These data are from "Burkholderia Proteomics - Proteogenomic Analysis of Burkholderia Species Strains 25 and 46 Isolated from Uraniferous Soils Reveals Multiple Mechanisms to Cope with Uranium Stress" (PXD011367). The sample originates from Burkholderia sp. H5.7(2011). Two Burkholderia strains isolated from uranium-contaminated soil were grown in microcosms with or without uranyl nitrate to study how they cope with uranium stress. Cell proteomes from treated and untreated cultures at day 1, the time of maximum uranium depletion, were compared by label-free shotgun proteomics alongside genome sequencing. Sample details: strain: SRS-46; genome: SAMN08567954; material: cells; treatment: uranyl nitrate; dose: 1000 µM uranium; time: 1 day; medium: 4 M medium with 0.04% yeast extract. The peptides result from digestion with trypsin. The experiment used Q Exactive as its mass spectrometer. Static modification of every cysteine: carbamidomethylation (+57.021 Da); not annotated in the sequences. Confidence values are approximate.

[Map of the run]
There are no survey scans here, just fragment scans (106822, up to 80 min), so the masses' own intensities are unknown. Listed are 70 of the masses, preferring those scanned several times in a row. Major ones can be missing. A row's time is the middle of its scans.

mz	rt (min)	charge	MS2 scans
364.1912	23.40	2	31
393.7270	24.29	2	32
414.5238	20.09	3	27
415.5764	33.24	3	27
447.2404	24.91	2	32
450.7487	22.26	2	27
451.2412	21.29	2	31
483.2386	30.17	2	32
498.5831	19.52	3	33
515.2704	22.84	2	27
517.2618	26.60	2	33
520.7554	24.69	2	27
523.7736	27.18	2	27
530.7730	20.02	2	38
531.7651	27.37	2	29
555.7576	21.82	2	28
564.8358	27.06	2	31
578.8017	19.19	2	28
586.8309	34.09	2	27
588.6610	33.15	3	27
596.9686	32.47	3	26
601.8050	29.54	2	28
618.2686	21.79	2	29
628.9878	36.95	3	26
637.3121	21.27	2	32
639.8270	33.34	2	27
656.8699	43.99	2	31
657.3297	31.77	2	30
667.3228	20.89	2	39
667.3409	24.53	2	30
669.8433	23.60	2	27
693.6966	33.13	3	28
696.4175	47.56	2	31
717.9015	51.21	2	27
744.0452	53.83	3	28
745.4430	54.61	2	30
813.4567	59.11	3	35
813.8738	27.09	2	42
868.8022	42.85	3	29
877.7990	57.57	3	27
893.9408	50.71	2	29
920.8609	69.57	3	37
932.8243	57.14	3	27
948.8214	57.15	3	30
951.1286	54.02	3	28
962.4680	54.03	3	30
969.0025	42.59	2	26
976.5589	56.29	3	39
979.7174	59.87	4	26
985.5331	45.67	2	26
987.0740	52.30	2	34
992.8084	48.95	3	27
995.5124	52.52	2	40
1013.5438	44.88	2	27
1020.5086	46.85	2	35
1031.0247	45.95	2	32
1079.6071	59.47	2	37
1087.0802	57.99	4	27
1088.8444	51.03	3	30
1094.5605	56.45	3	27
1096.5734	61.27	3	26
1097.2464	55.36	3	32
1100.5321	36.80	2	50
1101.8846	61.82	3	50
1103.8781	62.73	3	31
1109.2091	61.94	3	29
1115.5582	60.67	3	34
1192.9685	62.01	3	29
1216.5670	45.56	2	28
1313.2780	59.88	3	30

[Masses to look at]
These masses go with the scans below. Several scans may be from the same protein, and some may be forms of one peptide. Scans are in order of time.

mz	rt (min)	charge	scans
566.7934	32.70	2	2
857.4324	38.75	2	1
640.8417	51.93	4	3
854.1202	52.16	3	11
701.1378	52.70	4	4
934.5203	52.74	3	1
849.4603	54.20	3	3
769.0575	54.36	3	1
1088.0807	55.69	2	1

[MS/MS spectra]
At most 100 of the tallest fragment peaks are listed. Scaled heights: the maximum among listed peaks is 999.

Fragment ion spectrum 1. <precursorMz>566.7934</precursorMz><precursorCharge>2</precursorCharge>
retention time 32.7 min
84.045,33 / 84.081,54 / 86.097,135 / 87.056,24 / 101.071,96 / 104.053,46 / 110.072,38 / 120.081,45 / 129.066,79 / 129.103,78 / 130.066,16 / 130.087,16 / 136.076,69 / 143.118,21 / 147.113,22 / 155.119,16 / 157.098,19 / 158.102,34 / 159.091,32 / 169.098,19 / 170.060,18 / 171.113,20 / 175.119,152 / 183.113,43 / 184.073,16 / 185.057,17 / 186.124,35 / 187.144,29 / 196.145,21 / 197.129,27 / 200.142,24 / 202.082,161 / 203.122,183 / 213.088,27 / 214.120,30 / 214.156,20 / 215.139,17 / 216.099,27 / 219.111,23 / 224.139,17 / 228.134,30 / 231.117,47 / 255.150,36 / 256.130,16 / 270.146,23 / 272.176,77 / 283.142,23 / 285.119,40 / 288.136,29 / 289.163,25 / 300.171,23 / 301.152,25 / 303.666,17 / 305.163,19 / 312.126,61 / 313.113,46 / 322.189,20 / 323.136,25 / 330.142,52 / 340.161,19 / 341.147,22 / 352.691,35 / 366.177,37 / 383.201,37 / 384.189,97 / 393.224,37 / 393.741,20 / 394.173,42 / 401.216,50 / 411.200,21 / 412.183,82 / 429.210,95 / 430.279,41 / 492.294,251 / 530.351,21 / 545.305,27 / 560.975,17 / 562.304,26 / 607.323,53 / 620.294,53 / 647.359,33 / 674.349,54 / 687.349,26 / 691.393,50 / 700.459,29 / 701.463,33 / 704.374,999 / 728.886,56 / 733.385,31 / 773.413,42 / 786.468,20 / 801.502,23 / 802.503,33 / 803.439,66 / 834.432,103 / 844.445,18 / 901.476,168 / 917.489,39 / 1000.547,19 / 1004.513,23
Peaks accounted for: 175.12 is y_1, 322.19 is y_2, 393.22 is y_3, 492.29 is y_4, 607.32 is y_5, 704.37 is y_6, 352.69 is y_6++, 803.44 is y_7, 917.49 is y_8, 1004.51 is y_9, 129.07 is b_2, 216.10 is b_3, 330.14 is b_4, 429.21 is b_5, 305.16 is y_2-NH3, 687.35 is y_6-NH3, 313.11 is b_4-NH3, 411.20 is b_5-H2O, 412.18 is b_5-NH3, 101.07 is a_2, 401.22 is a_5, 143.12 is internal VA-CO, 171.11 is internal VA, 184.07 is internal SN-H2O, 186.12 is internal NV-CO, 197.13 is internal VP, 202.08 is internal SN, 213.09 is internal PD, 214.12 is internal NV, 283.14 is internal SNV-H2O, 301.15 is internal SNV, 87.06 is imm N, 120.08 is imm F
Candidate: GASNVPDVAFR, high, 99%

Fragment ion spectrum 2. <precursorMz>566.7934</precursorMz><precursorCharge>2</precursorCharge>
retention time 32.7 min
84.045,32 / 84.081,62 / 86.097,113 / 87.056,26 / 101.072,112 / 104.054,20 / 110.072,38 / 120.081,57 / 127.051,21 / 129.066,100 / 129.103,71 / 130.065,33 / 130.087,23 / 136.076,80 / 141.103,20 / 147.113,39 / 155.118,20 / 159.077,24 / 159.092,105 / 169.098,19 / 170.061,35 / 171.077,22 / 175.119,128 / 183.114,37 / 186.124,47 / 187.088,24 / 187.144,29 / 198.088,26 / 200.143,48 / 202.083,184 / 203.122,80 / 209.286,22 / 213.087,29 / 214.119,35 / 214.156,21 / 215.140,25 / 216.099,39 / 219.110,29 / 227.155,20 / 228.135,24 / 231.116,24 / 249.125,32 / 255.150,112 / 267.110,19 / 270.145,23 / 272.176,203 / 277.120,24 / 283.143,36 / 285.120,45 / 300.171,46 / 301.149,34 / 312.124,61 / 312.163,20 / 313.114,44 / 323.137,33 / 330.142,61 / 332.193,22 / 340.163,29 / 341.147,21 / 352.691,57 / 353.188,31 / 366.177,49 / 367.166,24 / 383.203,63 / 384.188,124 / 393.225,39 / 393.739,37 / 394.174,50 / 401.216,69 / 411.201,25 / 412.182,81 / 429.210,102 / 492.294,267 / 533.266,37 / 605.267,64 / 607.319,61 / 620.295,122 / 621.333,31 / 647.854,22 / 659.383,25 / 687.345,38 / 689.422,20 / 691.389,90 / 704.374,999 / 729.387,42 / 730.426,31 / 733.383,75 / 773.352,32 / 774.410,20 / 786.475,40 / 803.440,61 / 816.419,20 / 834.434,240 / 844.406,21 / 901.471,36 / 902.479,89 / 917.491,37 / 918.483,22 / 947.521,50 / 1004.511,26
The same precursor as scan 1 and at about the same time. Shared peaks include that scan's y_3, y_4, y_5, y_6, y_6++, y_7, y_8 and y_9.
Peaks accounted for: 175.12 is y_1, 393.23 is y_3, 492.29 is y_4, 607.32 is y_5, 704.37 is y_6, 352.69 is y_6++, 803.44 is y_7, 917.49 is y_8, 1004.51 is y_9, 129.07 is b_2, 216.10 is b_3, 330.14 is b_4, 429.21 is b_5, 687.35 is y_6-NH3, 198.09 is b_3-H2O, 313.11 is b_4-NH3, 411.20 is b_5-H2O, 412.18 is b_5-NH3, 101.07 is a_2, 401.22 is a_5, 283.14 is internal SNV-H2O, 301.15 is internal SNV, 87.06 is imm N, 120.08 is imm F
Candidate: GASNVPDVAFR, high, 99%

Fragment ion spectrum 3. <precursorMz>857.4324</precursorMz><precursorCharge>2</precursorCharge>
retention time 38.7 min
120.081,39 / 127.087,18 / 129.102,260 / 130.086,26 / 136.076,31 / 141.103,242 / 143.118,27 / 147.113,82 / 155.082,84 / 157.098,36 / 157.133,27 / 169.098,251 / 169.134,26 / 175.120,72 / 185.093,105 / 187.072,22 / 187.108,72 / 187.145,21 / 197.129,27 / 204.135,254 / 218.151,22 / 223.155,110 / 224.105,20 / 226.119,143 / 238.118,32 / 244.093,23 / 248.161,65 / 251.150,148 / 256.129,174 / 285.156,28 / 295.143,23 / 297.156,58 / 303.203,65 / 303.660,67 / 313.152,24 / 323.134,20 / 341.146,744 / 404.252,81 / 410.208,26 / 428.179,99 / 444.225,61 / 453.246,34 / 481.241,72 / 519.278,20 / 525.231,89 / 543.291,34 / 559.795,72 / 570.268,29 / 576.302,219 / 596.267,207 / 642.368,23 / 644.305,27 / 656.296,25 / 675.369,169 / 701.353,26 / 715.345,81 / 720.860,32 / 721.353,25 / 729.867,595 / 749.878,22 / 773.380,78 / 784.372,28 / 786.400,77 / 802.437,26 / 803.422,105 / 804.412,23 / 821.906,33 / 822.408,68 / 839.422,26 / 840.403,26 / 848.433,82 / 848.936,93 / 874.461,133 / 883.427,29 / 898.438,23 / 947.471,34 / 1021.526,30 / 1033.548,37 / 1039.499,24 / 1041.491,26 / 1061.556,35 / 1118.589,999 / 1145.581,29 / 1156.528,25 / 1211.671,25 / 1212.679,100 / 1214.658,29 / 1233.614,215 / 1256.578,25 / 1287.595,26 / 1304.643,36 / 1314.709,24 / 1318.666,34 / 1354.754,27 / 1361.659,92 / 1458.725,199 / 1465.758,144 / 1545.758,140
Peaks accounted for: none
Candidate: unassigned

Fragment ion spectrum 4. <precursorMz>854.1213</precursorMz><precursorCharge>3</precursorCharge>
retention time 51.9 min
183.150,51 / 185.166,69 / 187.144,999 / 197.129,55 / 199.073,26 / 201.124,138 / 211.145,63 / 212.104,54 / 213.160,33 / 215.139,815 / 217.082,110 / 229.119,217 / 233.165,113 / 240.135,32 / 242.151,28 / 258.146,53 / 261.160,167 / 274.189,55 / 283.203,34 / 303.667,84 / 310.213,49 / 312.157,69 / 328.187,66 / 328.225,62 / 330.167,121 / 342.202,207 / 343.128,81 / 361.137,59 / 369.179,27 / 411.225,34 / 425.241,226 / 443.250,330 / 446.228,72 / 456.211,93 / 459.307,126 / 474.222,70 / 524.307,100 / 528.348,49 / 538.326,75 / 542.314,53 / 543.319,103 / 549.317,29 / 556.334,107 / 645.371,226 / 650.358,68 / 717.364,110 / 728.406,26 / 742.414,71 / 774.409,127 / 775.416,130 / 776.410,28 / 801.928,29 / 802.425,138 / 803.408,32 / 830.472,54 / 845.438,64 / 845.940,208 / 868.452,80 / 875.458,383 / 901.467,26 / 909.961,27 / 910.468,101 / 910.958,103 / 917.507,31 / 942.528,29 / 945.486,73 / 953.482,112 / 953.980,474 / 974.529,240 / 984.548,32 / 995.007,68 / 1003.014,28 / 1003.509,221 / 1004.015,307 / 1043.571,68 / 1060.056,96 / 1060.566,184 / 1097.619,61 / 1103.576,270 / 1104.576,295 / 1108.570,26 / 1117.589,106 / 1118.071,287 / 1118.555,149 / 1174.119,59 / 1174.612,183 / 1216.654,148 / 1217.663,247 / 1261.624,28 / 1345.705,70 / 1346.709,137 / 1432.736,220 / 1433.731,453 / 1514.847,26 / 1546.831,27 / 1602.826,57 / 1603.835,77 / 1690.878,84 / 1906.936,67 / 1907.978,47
Peaks accounted for: 274.19 is y_2, 459.31 is y_4, 645.37 is y_6, 774.41 is y_7, 875.46 is y_8, 974.53 is y_9, 1103.58 is y_10, 1216.65 is y_11, 1345.71 is y_12, 1432.74 is y_13, 1602.83 is y_15, 801.93 is y_15++, 845.44 is y_16++, 909.96 is y_17++, 953.48 is y_18++, 1003.01 is y_19++, 215.14 is b_2, 328.23 is b_3, 443.25 is b_4, 556.33 is b_5, 1108.57 is y_21-NH3++, 197.13 is b_2-H2O, 310.21 is b_3-H2O, 425.24 is b_4-H2O, 538.33 is b_5-H2O, 187.14 is a_2, 240.14 is internal SGI-H2O, 258.15 is internal SGI, 312.16 is internal ISE-H2O, 328.19 is internal DLV, 330.17 is internal ISE, 342.20 is internal LID, 361.14 is internal SESG, 1104.58 is y_10 iso1, 1603.84 is y_15 iso1
Candidate: TLIDLVSESGISELEVTEGEGKVR, high, 99%

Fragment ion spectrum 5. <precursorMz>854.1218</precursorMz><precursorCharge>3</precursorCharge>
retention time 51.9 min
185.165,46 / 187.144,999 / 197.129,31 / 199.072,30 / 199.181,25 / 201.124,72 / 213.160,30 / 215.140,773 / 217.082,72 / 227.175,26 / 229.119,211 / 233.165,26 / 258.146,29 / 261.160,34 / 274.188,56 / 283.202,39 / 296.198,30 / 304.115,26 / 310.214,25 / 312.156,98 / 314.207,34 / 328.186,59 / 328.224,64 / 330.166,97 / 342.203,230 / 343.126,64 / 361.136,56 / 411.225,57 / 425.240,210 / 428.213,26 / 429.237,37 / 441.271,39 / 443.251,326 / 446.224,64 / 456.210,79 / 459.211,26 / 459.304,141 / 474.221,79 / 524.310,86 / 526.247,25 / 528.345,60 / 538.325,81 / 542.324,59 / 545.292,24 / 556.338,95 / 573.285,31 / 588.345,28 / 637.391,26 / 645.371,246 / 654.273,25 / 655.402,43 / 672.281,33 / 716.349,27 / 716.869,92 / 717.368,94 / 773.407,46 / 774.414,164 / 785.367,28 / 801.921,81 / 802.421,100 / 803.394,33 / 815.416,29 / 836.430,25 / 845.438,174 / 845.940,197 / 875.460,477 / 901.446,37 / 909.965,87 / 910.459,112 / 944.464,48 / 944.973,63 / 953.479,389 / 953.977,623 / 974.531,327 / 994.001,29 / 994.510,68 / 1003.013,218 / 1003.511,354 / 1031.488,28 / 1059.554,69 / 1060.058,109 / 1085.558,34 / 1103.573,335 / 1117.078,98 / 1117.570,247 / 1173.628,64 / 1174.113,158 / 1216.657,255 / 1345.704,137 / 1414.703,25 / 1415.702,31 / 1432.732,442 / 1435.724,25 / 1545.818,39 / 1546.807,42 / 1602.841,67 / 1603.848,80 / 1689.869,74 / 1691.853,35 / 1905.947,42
Same precursor as scan 4 and at about the same time. The peaks in common include scan 4's y_12, y_13, y_15, y_15++, y_16++, y_17++, y_18++ and y_19++.
Peaks accounted for: 274.19 is y_2, 459.30 is y_4, 588.35 is y_5, 645.37 is y_6, 774.41 is y_7, 875.46 is y_8, 974.53 is y_9, 1103.57 is y_10, 1216.66 is y_11, 1345.70 is y_12, 1432.73 is y_13, 716.87 is y_13++, 1545.82 is y_14, 773.41 is y_14++, 1602.84 is y_15, 801.92 is y_15++, 1689.87 is y_16, 845.44 is y_16++, 909.97 is y_17++, 1905.95 is y_18, 953.48 is y_18++, 1003.01 is y_19++, 1059.55 is y_20++, 1117.08 is y_21++, 215.14 is b_2, 328.22 is b_3, 443.25 is b_4, 556.34 is b_5, 655.40 is b_6, 1085.56 is y_10-H2O, 1415.70 is y_13-NH3, 836.43 is y_16-H2O++, 901.45 is y_17-NH3++, 944.46 is y_18-H2O++, 994.00 is y_19-H2O++, 197.13 is b_2-H2O, 310.21 is b_3-H2O, 425.24 is b_4-H2O, 538.33 is b_5-H2O, 637.39 is b_6-H2O, 187.14 is a_2, 528.35 is a_5, 185.17 is internal LV-CO, 199.07 is internal SE-H2O, 199.18 is internal LI-CO, 201.12 is internal IS, 213.16 is internal LV, 217.08 is internal SE, 227.18 is internal LI, 229.12 is internal ID, 258.15 is internal SGI, 304.12 is internal SES, 312.16 is internal ISE-H2O, 328.19 is internal DLV, 330.17 is internal ISE, 342.20 is internal LID, 361.14 is internal SESG, 429.24 is internal LVSE, 441.27 is internal IDLV, 459.21 is internal SELE, 717.37 is y_13++ iso1, 802.42 is y_15++ iso1, 845.94 is y_16++ iso1, 910.46 is y_17++ iso1, 944.97 is y_18-H2O++ iso1, 953.98 is y_18++ iso1, 1003.51 is y_19++ iso1, 1060.06 is y_20++ iso1, 1117.57 is y_21++ iso1, 1603.85 is y_15 iso1
Candidate: TLIDLVSESGISELEVTEGEGKVR, high, 99%

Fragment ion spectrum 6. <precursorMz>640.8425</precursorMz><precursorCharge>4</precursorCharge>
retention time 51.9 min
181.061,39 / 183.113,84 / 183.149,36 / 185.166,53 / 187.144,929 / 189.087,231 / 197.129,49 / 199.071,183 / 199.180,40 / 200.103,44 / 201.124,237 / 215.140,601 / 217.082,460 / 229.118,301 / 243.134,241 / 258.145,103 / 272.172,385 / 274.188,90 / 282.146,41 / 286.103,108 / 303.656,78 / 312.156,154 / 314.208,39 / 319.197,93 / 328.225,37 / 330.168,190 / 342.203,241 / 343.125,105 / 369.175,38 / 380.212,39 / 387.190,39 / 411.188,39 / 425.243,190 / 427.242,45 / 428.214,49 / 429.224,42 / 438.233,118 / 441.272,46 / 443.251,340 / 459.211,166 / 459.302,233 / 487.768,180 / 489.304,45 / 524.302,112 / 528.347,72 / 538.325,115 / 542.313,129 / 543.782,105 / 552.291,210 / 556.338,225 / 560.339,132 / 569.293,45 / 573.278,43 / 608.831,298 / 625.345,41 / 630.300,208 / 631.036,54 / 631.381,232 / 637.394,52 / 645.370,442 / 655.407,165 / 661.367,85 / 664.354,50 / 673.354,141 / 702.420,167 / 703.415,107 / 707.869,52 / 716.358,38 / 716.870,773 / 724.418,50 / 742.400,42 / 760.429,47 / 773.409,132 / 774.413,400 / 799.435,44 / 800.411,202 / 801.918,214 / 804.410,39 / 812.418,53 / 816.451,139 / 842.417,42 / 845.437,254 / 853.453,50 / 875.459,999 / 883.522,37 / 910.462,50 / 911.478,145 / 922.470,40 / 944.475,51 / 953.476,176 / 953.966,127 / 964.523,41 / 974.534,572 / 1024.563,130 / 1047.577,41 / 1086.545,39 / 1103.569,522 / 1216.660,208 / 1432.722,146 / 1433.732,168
The same neutral mass as scan 4, at another charge and at about the same time. Shared peaks include that scan's y_8, y_9, y_10, y_11, y_13, y_15++, y_16++ and y_18++.
Peaks accounted for: 274.19 is y_2, 459.30 is y_4, 645.37 is y_6, 774.41 is y_7, 875.46 is y_8, 438.23 is y_8++, 974.53 is y_9, 487.77 is y_9++, 1103.57 is y_10, 552.29 is y_10++, 1216.66 is y_11, 608.83 is y_11++, 673.35 is y_12++, 1432.72 is y_13, 716.87 is y_13++, 773.41 is y_14++, 801.92 is y_15++, 845.44 is y_16++, 953.48 is y_18++, 215.14 is b_2, 328.23 is b_3, 443.25 is b_4, 556.34 is b_5, 655.41 is b_6, 429.22 is y_8-H2O++, 1086.55 is y_10-NH3, 543.78 is y_10-NH3++, 664.35 is y_12-H2O++, 707.87 is y_13-H2O++, 944.48 is y_18-H2O++, 197.13 is b_2-H2O, 425.24 is b_4-H2O, 538.33 is b_5-H2O, 637.39 is b_6-H2O, 724.42 is b_7-H2O, 187.14 is a_2, 183.11 is internal IS-H2O, 189.09 is internal SE-CO, 199.07 is internal SE-H2O, 201.12 is internal IS, 217.08 is internal SE, 229.12 is internal ID, 243.13 is internal EL, 258.15 is internal SGI, 312.16 is internal ISE-H2O, 330.17 is internal ISE, 342.20 is internal LID, 387.19 is internal ESGI, 441.27 is internal IDLV, 459.21 is internal SELE, 1433.73 is y_13 iso1
Candidate: TLIDLVSESGISELEVTEGEGKVR, high, 99%

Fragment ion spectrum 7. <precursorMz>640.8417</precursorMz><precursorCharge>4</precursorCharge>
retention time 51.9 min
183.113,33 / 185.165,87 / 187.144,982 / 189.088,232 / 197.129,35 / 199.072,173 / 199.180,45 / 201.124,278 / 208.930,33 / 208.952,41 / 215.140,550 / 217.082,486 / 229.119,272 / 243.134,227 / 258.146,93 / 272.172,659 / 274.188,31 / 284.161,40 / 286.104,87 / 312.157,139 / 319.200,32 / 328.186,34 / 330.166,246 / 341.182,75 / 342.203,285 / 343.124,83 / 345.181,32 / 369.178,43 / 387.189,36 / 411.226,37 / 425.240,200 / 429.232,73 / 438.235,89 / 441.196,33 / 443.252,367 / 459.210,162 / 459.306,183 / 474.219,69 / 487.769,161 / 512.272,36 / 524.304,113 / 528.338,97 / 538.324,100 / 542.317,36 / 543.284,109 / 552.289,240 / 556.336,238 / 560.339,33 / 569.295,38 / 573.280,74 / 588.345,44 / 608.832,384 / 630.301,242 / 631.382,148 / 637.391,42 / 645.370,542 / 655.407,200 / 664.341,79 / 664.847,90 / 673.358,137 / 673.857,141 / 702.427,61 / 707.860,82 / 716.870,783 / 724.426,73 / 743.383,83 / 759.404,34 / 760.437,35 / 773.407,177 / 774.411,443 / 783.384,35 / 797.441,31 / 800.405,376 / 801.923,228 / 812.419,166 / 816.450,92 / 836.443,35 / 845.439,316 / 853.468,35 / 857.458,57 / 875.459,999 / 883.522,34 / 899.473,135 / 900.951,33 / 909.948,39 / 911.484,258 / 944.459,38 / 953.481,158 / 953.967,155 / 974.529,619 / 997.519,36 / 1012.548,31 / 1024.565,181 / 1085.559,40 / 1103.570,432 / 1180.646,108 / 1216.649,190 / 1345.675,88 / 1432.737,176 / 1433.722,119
The same precursor as scan 6 and at about the same time. The peaks in common include that scan's y_11++, y_12++, y_13, y_13++, y_14++, y_15++, y_16++ and y_18++.
Peaks accounted for: 274.19 is y_2, 459.31 is y_4, 588.35 is y_5, 645.37 is y_6, 774.41 is y_7, 875.46 is y_8, 438.24 is y_8++, 974.53 is y_9, 487.77 is y_9++, 1103.57 is y_10, 552.29 is y_10++, 1216.65 is y_11, 608.83 is y_11++, 673.36 is y_12++, 1432.74 is y_13, 716.87 is y_13++, 773.41 is y_14++, 801.92 is y_15++, 845.44 is y_16++, 909.95 is y_17++, 953.48 is y_18++, 215.14 is b_2, 443.25 is b_4, 556.34 is b_5, 655.41 is b_6, 857.46 is y_8-H2O, 429.23 is y_8-H2O++, 1085.56 is y_10-H2O, 543.28 is y_10-H2O++, 664.34 is y_12-H2O++, 664.85 is y_12-NH3++, 707.86 is y_13-H2O++, 836.44 is y_16-H2O++, 900.95 is y_17-H2O++, 944.46 is y_18-H2O++, 197.13 is b_2-H2O, 425.24 is b_4-H2O, 538.32 is b_5-H2O, 637.39 is b_6-H2O, 724.43 is b_7-H2O, 853.47 is b_8-H2O, 997.52 is b_10-H2O, 187.14 is a_2, 528.34 is a_5, 183.11 is internal IS-H2O, 189.09 is internal SE-CO, 199.07 is internal SE-H2O, 201.12 is internal IS, 217.08 is internal SE, 229.12 is internal ID, 243.13 is internal EL, 258.15 is internal SGI, 312.16 is internal ISE-H2O, 328.19 is internal DLV, 330.17 is internal ISE, 342.20 is internal LID, 345.18 is internal SGIS, 387.19 is internal ESGI, 459.21 is internal SELE, 673.86 is y_12++ iso1
Candidate: TLIDLVSESGISELEVTEGEGKVR, high, 98%

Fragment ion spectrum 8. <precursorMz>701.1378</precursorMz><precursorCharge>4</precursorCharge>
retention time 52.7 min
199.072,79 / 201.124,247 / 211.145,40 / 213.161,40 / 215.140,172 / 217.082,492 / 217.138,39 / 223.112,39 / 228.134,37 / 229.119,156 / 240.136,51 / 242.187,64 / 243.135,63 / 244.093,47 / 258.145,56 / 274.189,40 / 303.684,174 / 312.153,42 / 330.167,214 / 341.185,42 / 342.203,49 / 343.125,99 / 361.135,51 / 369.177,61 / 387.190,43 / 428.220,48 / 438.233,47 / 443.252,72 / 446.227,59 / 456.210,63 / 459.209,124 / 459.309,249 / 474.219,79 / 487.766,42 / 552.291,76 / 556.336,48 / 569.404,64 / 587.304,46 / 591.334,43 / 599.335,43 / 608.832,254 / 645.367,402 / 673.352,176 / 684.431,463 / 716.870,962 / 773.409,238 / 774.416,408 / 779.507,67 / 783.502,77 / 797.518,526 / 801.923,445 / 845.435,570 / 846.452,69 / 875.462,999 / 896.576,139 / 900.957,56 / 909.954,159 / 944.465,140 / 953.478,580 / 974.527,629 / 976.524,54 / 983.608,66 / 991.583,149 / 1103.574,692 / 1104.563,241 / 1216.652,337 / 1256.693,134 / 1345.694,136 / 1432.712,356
Against scan 5, the neutral mass is about 241.18 Da heavier. Recurring here: that scan's y_12, y_13, y_13++, y_14++, y_15++, y_16++, y_17++ and y_18++. Shifted by that mass: that scan's b_3 to 569.40 (b_5 here), b_4 to 684.43 (b_6 here), b_5 to 797.52 (b_7 here), b_6 to 896.58 (b_8 here).
Peaks accounted for: 274.19 is y_2, 459.31 is y_4, 645.37 is y_6, 774.42 is y_7, 875.46 is y_8, 438.23 is y_8++, 974.53 is y_9, 487.77 is y_9++, 1103.57 is y_10, 552.29 is y_10++, 1216.65 is y_11, 608.83 is y_11++, 1345.69 is y_12, 673.35 is y_12++, 1432.71 is y_13, 716.87 is y_13++, 773.41 is y_14++, 801.92 is y_15++, 845.44 is y_16++, 909.95 is y_17++, 953.48 is y_18++, 242.19 is b_2, 569.40 is b_5, 684.43 is b_6, 797.52 is b_7, 896.58 is b_8, 983.61 is b_9, 1256.69 is b_12, 900.96 is y_17-H2O++, 944.47 is y_18-H2O++, 779.51 is b_7-H2O, 591.33 is b_11-H2O++, 199.07 is internal SE-H2O, 201.12 is internal IS, 213.16 is internal LV, 215.14 is internal TL, 217.08 is internal SE, 229.12 is internal ID, 240.14 is internal SGI-H2O, 243.14 is internal EL, 244.09 is internal GEG, 258.15 is internal SGI, 312.15 is internal ISE-H2O, 330.17 is internal ISE, 342.20 is internal LID, 361.14 is internal SESG, 387.19 is internal ESGI, 443.25 is internal TLID, 459.21 is internal SELE
Candidate: LKTLIDLVSESGISELEVTEGEGKVR, high, 99%

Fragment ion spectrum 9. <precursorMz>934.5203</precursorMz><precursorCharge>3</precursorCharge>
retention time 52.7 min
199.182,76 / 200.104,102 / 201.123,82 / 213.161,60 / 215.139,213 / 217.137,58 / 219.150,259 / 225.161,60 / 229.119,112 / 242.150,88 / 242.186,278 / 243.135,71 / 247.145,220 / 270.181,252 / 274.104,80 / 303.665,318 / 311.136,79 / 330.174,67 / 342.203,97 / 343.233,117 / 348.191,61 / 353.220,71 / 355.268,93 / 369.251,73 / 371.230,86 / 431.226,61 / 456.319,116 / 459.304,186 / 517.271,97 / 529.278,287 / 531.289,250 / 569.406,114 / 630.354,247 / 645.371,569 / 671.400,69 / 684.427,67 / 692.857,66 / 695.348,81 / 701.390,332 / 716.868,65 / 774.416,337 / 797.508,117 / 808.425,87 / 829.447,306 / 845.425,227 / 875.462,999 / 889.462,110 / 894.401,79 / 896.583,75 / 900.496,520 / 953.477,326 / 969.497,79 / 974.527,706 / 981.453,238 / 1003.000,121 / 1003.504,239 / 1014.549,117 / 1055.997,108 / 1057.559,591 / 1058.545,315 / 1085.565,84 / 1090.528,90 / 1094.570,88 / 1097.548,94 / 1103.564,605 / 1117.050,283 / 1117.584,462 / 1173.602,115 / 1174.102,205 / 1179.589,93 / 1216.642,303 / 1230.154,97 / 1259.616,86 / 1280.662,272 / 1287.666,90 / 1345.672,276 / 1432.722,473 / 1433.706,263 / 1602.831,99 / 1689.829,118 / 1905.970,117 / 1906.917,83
The same neutral mass as scan 8, in a different charge state and at about the same time. Shared peaks include that scan's y_9, y_10, y_11, y_12, y_13, y_13++, y_16++ and y_18++.
Peaks accounted for: 459.30 is y_4, 645.37 is y_6, 774.42 is y_7, 875.46 is y_8, 974.53 is y_9, 1103.56 is y_10, 1216.64 is y_11, 1345.67 is y_12, 1432.72 is y_13, 716.87 is y_13++, 1602.83 is y_15, 845.43 is y_16++, 1905.97 is y_18, 953.48 is y_18++, 1003.00 is y_19++, 1117.05 is y_21++, 1173.60 is y_22++, 1230.15 is y_23++, 1280.66 is y_24++, 242.19 is b_2, 343.23 is b_3, 456.32 is b_4, 569.41 is b_5, 684.43 is b_6, 797.51 is b_7, 896.58 is b_8, 1014.55 is b_19++, 1085.57 is y_10-H2O, 225.16 is b_2-NH3, 201.12 is internal IS, 213.16 is internal LV, 215.14 is internal TL, 229.12 is internal ID, 243.14 is internal EL, 274.10 is internal ESG, 342.20 is internal LID, 1003.50 is y_19++ iso1, 1174.10 is y_22++ iso1
Candidate: LKTLIDLVSESGISELEVTEGEGKVR, fairly high, 90%

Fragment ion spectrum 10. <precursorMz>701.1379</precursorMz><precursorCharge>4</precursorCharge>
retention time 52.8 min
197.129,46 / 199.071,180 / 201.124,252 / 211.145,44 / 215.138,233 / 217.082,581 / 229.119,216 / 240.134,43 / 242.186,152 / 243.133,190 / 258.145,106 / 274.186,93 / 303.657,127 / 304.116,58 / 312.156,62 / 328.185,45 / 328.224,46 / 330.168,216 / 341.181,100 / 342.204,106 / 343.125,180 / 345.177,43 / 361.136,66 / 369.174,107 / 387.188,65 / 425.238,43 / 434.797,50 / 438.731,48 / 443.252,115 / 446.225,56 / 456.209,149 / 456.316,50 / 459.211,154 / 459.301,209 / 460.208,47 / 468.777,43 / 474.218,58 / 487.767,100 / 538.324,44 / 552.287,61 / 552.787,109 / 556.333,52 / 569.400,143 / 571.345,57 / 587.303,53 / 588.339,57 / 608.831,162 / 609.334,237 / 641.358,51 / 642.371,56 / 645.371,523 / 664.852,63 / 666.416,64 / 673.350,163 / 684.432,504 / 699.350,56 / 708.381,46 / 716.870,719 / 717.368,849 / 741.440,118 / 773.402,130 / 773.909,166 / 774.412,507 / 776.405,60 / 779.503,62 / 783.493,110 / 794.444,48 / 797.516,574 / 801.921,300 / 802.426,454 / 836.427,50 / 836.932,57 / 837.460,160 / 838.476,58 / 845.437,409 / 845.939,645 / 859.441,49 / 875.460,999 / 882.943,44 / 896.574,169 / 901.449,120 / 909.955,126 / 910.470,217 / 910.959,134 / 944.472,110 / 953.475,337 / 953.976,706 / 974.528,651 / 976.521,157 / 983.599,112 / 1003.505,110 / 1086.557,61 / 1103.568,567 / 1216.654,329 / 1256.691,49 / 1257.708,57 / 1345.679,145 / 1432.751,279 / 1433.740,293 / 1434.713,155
The same precursor as scan 8 and at about the same time. Recurring here: that scan's y_12, y_12++, y_13++, y_14++, y_15++, y_16++, y_17++ and y_18++.
Peaks accounted for: 274.19 is y_2, 459.30 is y_4, 588.34 is y_5, 645.37 is y_6, 774.41 is y_7, 875.46 is y_8, 974.53 is y_9, 487.77 is y_9++, 1103.57 is y_10, 552.29 is y_10++, 1216.65 is y_11, 608.83 is y_11++, 1345.68 is y_12, 673.35 is y_12++, 1432.75 is y_13, 716.87 is y_13++, 773.40 is y_14++, 801.92 is y_15++, 845.44 is y_16++, 909.96 is y_17++, 953.48 is y_18++, 242.19 is b_2, 456.32 is b_4, 569.40 is b_5, 684.43 is b_6, 797.52 is b_7, 896.57 is b_8, 983.60 is b_9, 1256.69 is b_12, 1086.56 is y_10-NH3, 836.43 is y_16-H2O++, 836.93 is y_16-NH3++, 901.45 is y_17-NH3++, 944.47 is y_18-H2O++, 666.42 is b_6-H2O, 779.50 is b_7-H2O, 197.13 is internal TL-H2O, 199.07 is internal SE-H2O, 201.12 is internal IS, 215.14 is internal TL, 217.08 is internal SE, 229.12 is internal ID, 240.13 is internal SGI-H2O, 243.13 is internal EL, 258.15 is internal SGI, 304.12 is internal SES, 312.16 is internal ISE-H2O, 328.19 is internal DLV, 328.22 is internal TLI, 330.17 is internal ISE, 342.20 is internal LID, 345.18 is internal SGIS, 361.14 is internal SESG, 387.19 is internal ESGI, 443.25 is internal TLID, 459.21 is internal SELE, 609.33 is y_11++ iso1, 717.37 is y_13++ iso1, 773.91 is y_14++ iso1, 802.43 is y_15++ iso1, 845.94 is y_16++ iso1, 953.98 is y_18++ iso1
Candidate: LKTLIDLVSESGISELEVTEGEGKVR, high, 99%

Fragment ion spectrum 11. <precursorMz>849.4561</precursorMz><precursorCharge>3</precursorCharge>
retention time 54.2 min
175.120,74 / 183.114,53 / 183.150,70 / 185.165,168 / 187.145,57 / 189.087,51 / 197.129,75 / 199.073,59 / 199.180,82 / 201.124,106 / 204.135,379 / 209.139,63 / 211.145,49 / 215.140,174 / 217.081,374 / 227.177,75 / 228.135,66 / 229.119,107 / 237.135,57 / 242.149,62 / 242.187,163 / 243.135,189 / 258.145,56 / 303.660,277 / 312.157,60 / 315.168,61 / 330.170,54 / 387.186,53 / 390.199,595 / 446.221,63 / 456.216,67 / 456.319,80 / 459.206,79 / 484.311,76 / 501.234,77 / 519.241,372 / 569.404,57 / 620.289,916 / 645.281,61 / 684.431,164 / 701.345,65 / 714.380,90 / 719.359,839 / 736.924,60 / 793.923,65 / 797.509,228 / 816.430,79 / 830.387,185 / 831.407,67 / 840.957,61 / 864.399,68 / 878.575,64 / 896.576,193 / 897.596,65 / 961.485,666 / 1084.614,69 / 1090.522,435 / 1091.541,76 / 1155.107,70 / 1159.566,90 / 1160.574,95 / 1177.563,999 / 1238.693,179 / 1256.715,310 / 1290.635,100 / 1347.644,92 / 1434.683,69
Against scan 8, the neutral mass is about 255.18 Da lighter. The peaks in common include that scan's b_2, b_5, b_6, b_7, b_8 and b_12. Shifted by that mass: that scan's y_4 to 204.14 (y_2 here), y_6 to 390.20 (y_4 here), y_7 to 519.24 (y_5 here), y_8 to 620.29 (y_6 here), y_9 to 719.36 (y_7 here).
Peaks accounted for: 204.14 is y_2, 390.20 is y_4, 519.24 is y_5, 620.29 is y_6, 719.36 is y_7, 961.49 is y_9, 1090.52 is y_10, 1177.56 is y_11, 1290.64 is y_12, 1434.68 is y_14, 242.19 is b_2, 456.32 is b_4, 569.40 is b_5, 684.43 is b_6, 797.51 is b_7, 896.58 is b_8, 1256.72 is b_12, 315.17 is y_3-H2O, 501.23 is y_5-H2O, 701.35 is y_7-H2O, 830.39 is y_8-H2O, 1159.57 is y_11-H2O, 878.58 is b_8-H2O, 1238.69 is b_12-H2O, 183.11 is internal IS-H2O, 187.15 is internal TL-CO, 189.09 is internal SE-CO, 197.13 is internal TL-H2O, 199.07 is internal SE-H2O, 199.18 is internal LI-CO, 201.12 is internal IS, 215.14 is internal TL, 217.08 is internal SE, 227.18 is internal LI, 229.12 is internal ID, 243.14 is internal EL, 258.15 is internal SGI, 387.19 is internal ESGI, 459.21 is internal SELE, 1160.57 is y_11-H2O iso1
Candidate: LKTLIDLVSESGISELEVTEGEGK, high, 99%

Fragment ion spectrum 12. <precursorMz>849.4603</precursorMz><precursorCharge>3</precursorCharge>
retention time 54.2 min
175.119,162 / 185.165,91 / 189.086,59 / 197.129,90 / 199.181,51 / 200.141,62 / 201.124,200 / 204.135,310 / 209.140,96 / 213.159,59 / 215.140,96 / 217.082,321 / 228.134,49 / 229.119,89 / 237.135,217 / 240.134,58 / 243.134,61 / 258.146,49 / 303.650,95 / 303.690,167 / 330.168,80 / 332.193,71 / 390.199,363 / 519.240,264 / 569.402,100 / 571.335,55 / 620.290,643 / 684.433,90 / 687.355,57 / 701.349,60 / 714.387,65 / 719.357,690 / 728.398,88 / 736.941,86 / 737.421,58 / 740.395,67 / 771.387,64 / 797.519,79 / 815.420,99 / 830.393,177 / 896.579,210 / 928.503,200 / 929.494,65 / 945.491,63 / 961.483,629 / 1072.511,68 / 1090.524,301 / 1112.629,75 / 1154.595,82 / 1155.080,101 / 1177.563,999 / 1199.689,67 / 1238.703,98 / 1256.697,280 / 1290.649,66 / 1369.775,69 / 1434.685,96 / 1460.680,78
Same precursor as scan 11 and at about the same time. Shared peaks include scan 11's y_5, y_6, y_7, y_9, y_10, y_11, y_12 and y_14.
Peaks accounted for: 204.14 is y_2, 390.20 is y_4, 519.24 is y_5, 620.29 is y_6, 719.36 is y_7, 961.48 is y_9, 1090.52 is y_10, 1177.56 is y_11, 1290.65 is y_12, 1434.69 is y_14, 569.40 is b_5, 684.43 is b_6, 797.52 is b_7, 896.58 is b_8, 1199.69 is b_11, 1256.70 is b_12, 1369.78 is b_13, 701.35 is y_7-H2O, 830.39 is y_8-H2O, 1072.51 is y_10-H2O, 1238.70 is b_12-H2O, 185.17 is internal LV-CO, 189.09 is internal SE-CO, 197.13 is internal TL-H2O, 201.12 is internal IS, 213.16 is internal LV, 215.14 is internal TL, 217.08 is internal SE, 229.12 is internal ID, 240.13 is internal SGI-H2O, 243.13 is internal EL, 258.15 is internal SGI, 330.17 is internal ISE
Candidate: LKTLIDLVSESGISELEVTEGEGK, high, 98%

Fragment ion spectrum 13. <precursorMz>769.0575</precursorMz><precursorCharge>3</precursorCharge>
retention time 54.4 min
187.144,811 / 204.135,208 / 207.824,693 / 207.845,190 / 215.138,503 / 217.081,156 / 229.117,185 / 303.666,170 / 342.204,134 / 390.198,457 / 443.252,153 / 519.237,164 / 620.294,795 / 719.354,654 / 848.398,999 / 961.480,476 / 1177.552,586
Compared with scan 11, this peptide measures about 241.20 Da lighter. Shared peaks include scan 11's y_2, y_4, y_5, y_6, y_7, y_9 and y_11.
Peaks accounted for: 204.14 is y_2, 390.20 is y_4, 519.24 is y_5, 620.29 is y_6, 719.35 is y_7, 848.40 is y_8, 961.48 is y_9, 1177.55 is y_11, 215.14 is b_2, 443.25 is b_4, 187.14 is a_2, 217.08 is internal SE, 229.12 is internal ID, 342.20 is internal LID
Candidate: TLIDLVSESGISELEVTEGEGK, fairly high, 90%

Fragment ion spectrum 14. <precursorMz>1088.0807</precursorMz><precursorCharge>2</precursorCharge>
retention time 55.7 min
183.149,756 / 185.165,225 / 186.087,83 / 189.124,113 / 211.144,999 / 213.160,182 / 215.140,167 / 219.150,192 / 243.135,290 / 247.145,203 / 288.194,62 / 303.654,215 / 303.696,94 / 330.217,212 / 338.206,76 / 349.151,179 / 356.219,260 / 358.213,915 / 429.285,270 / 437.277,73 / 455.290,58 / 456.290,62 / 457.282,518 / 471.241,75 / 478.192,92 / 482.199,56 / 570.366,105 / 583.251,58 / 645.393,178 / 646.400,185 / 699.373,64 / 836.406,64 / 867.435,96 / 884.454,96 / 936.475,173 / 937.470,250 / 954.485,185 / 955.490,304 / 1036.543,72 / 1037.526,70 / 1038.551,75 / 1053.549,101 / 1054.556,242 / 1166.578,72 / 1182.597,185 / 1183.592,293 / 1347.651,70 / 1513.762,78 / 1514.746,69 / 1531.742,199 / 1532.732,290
Peaks accounted for: 189.12 is y_2, 288.19 is y_3, 645.39 is y_6, 243.14 is b_2, 356.22 is b_3, 455.29 is b_4, 954.49 is b_9, 1053.55 is b_10, 1182.60 is b_11, 338.21 is b_3-H2O, 437.28 is b_4-H2O, 936.48 is b_9-H2O, 937.47 is b_9-NH3, 1036.54 is b_10-NH3, 215.14 is a_2, 349.15 is internal YGQ, 358.21 is internal PLF, 457.28 is internal PLFV, 478.19 is internal EYGQ, 570.37 is internal PLFVI
Candidate: EILVENGQAVEYGQPLFVIG, fairly high, 90%

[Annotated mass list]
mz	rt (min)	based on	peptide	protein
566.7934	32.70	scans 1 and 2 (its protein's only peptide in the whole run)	GASNVPDVAFR	Rv2525c-like glycoside hydrolase-like domain-containing protein (A0A1B4PRV1) (rests on one peptide)
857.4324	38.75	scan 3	not assigned	-
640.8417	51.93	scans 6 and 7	TLIDLVSESGISELEVTEGEGKVR	Biotin carboxyl carrier protein of acetyl-CoA carboxylase (A0AAU8UF03)
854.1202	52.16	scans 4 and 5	TLIDLVSESGISELEVTEGEGKVR	Biotin carboxyl carrier protein of acetyl-CoA carboxylase (A0AAU8UF03)
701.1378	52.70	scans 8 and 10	LKTLIDLVSESGISELEVTEGEGKVR	Biotin carboxyl carrier protein of acetyl-CoA carboxylase (A0AAU8UF03)
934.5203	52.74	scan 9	LKTLIDLVSESGISELEVTEGEGKVR	Biotin carboxyl carrier protein of acetyl-CoA carboxylase (A0AAU8UF03)
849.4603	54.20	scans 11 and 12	LKTLIDLVSESGISELEVTEGEGK	Biotin carboxyl carrier protein of acetyl-CoA carboxylase (A0AAU8UF03)
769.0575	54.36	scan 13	TLIDLVSESGISELEVTEGEGK	Biotin carboxyl carrier protein of acetyl-CoA carboxylase (A0AAU8UF03)
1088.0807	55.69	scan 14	EILVENGQAVEYGQPLFVIG	Biotin carboxyl carrier protein of acetyl-CoA carboxylase (A0AAU8UF03)

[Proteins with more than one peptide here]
- Scans 4, 5, 6, 7, 8, 9, 10, 11, 12, 13 and 14: 5 peptides of Biotin carboxyl carrier protein of acetyl-CoA carboxylase (WK67_06250, A0AAU8UF03, Burkholderia ubonensis). These scans cover residues 6-31 and 139-158 of its 158 residues.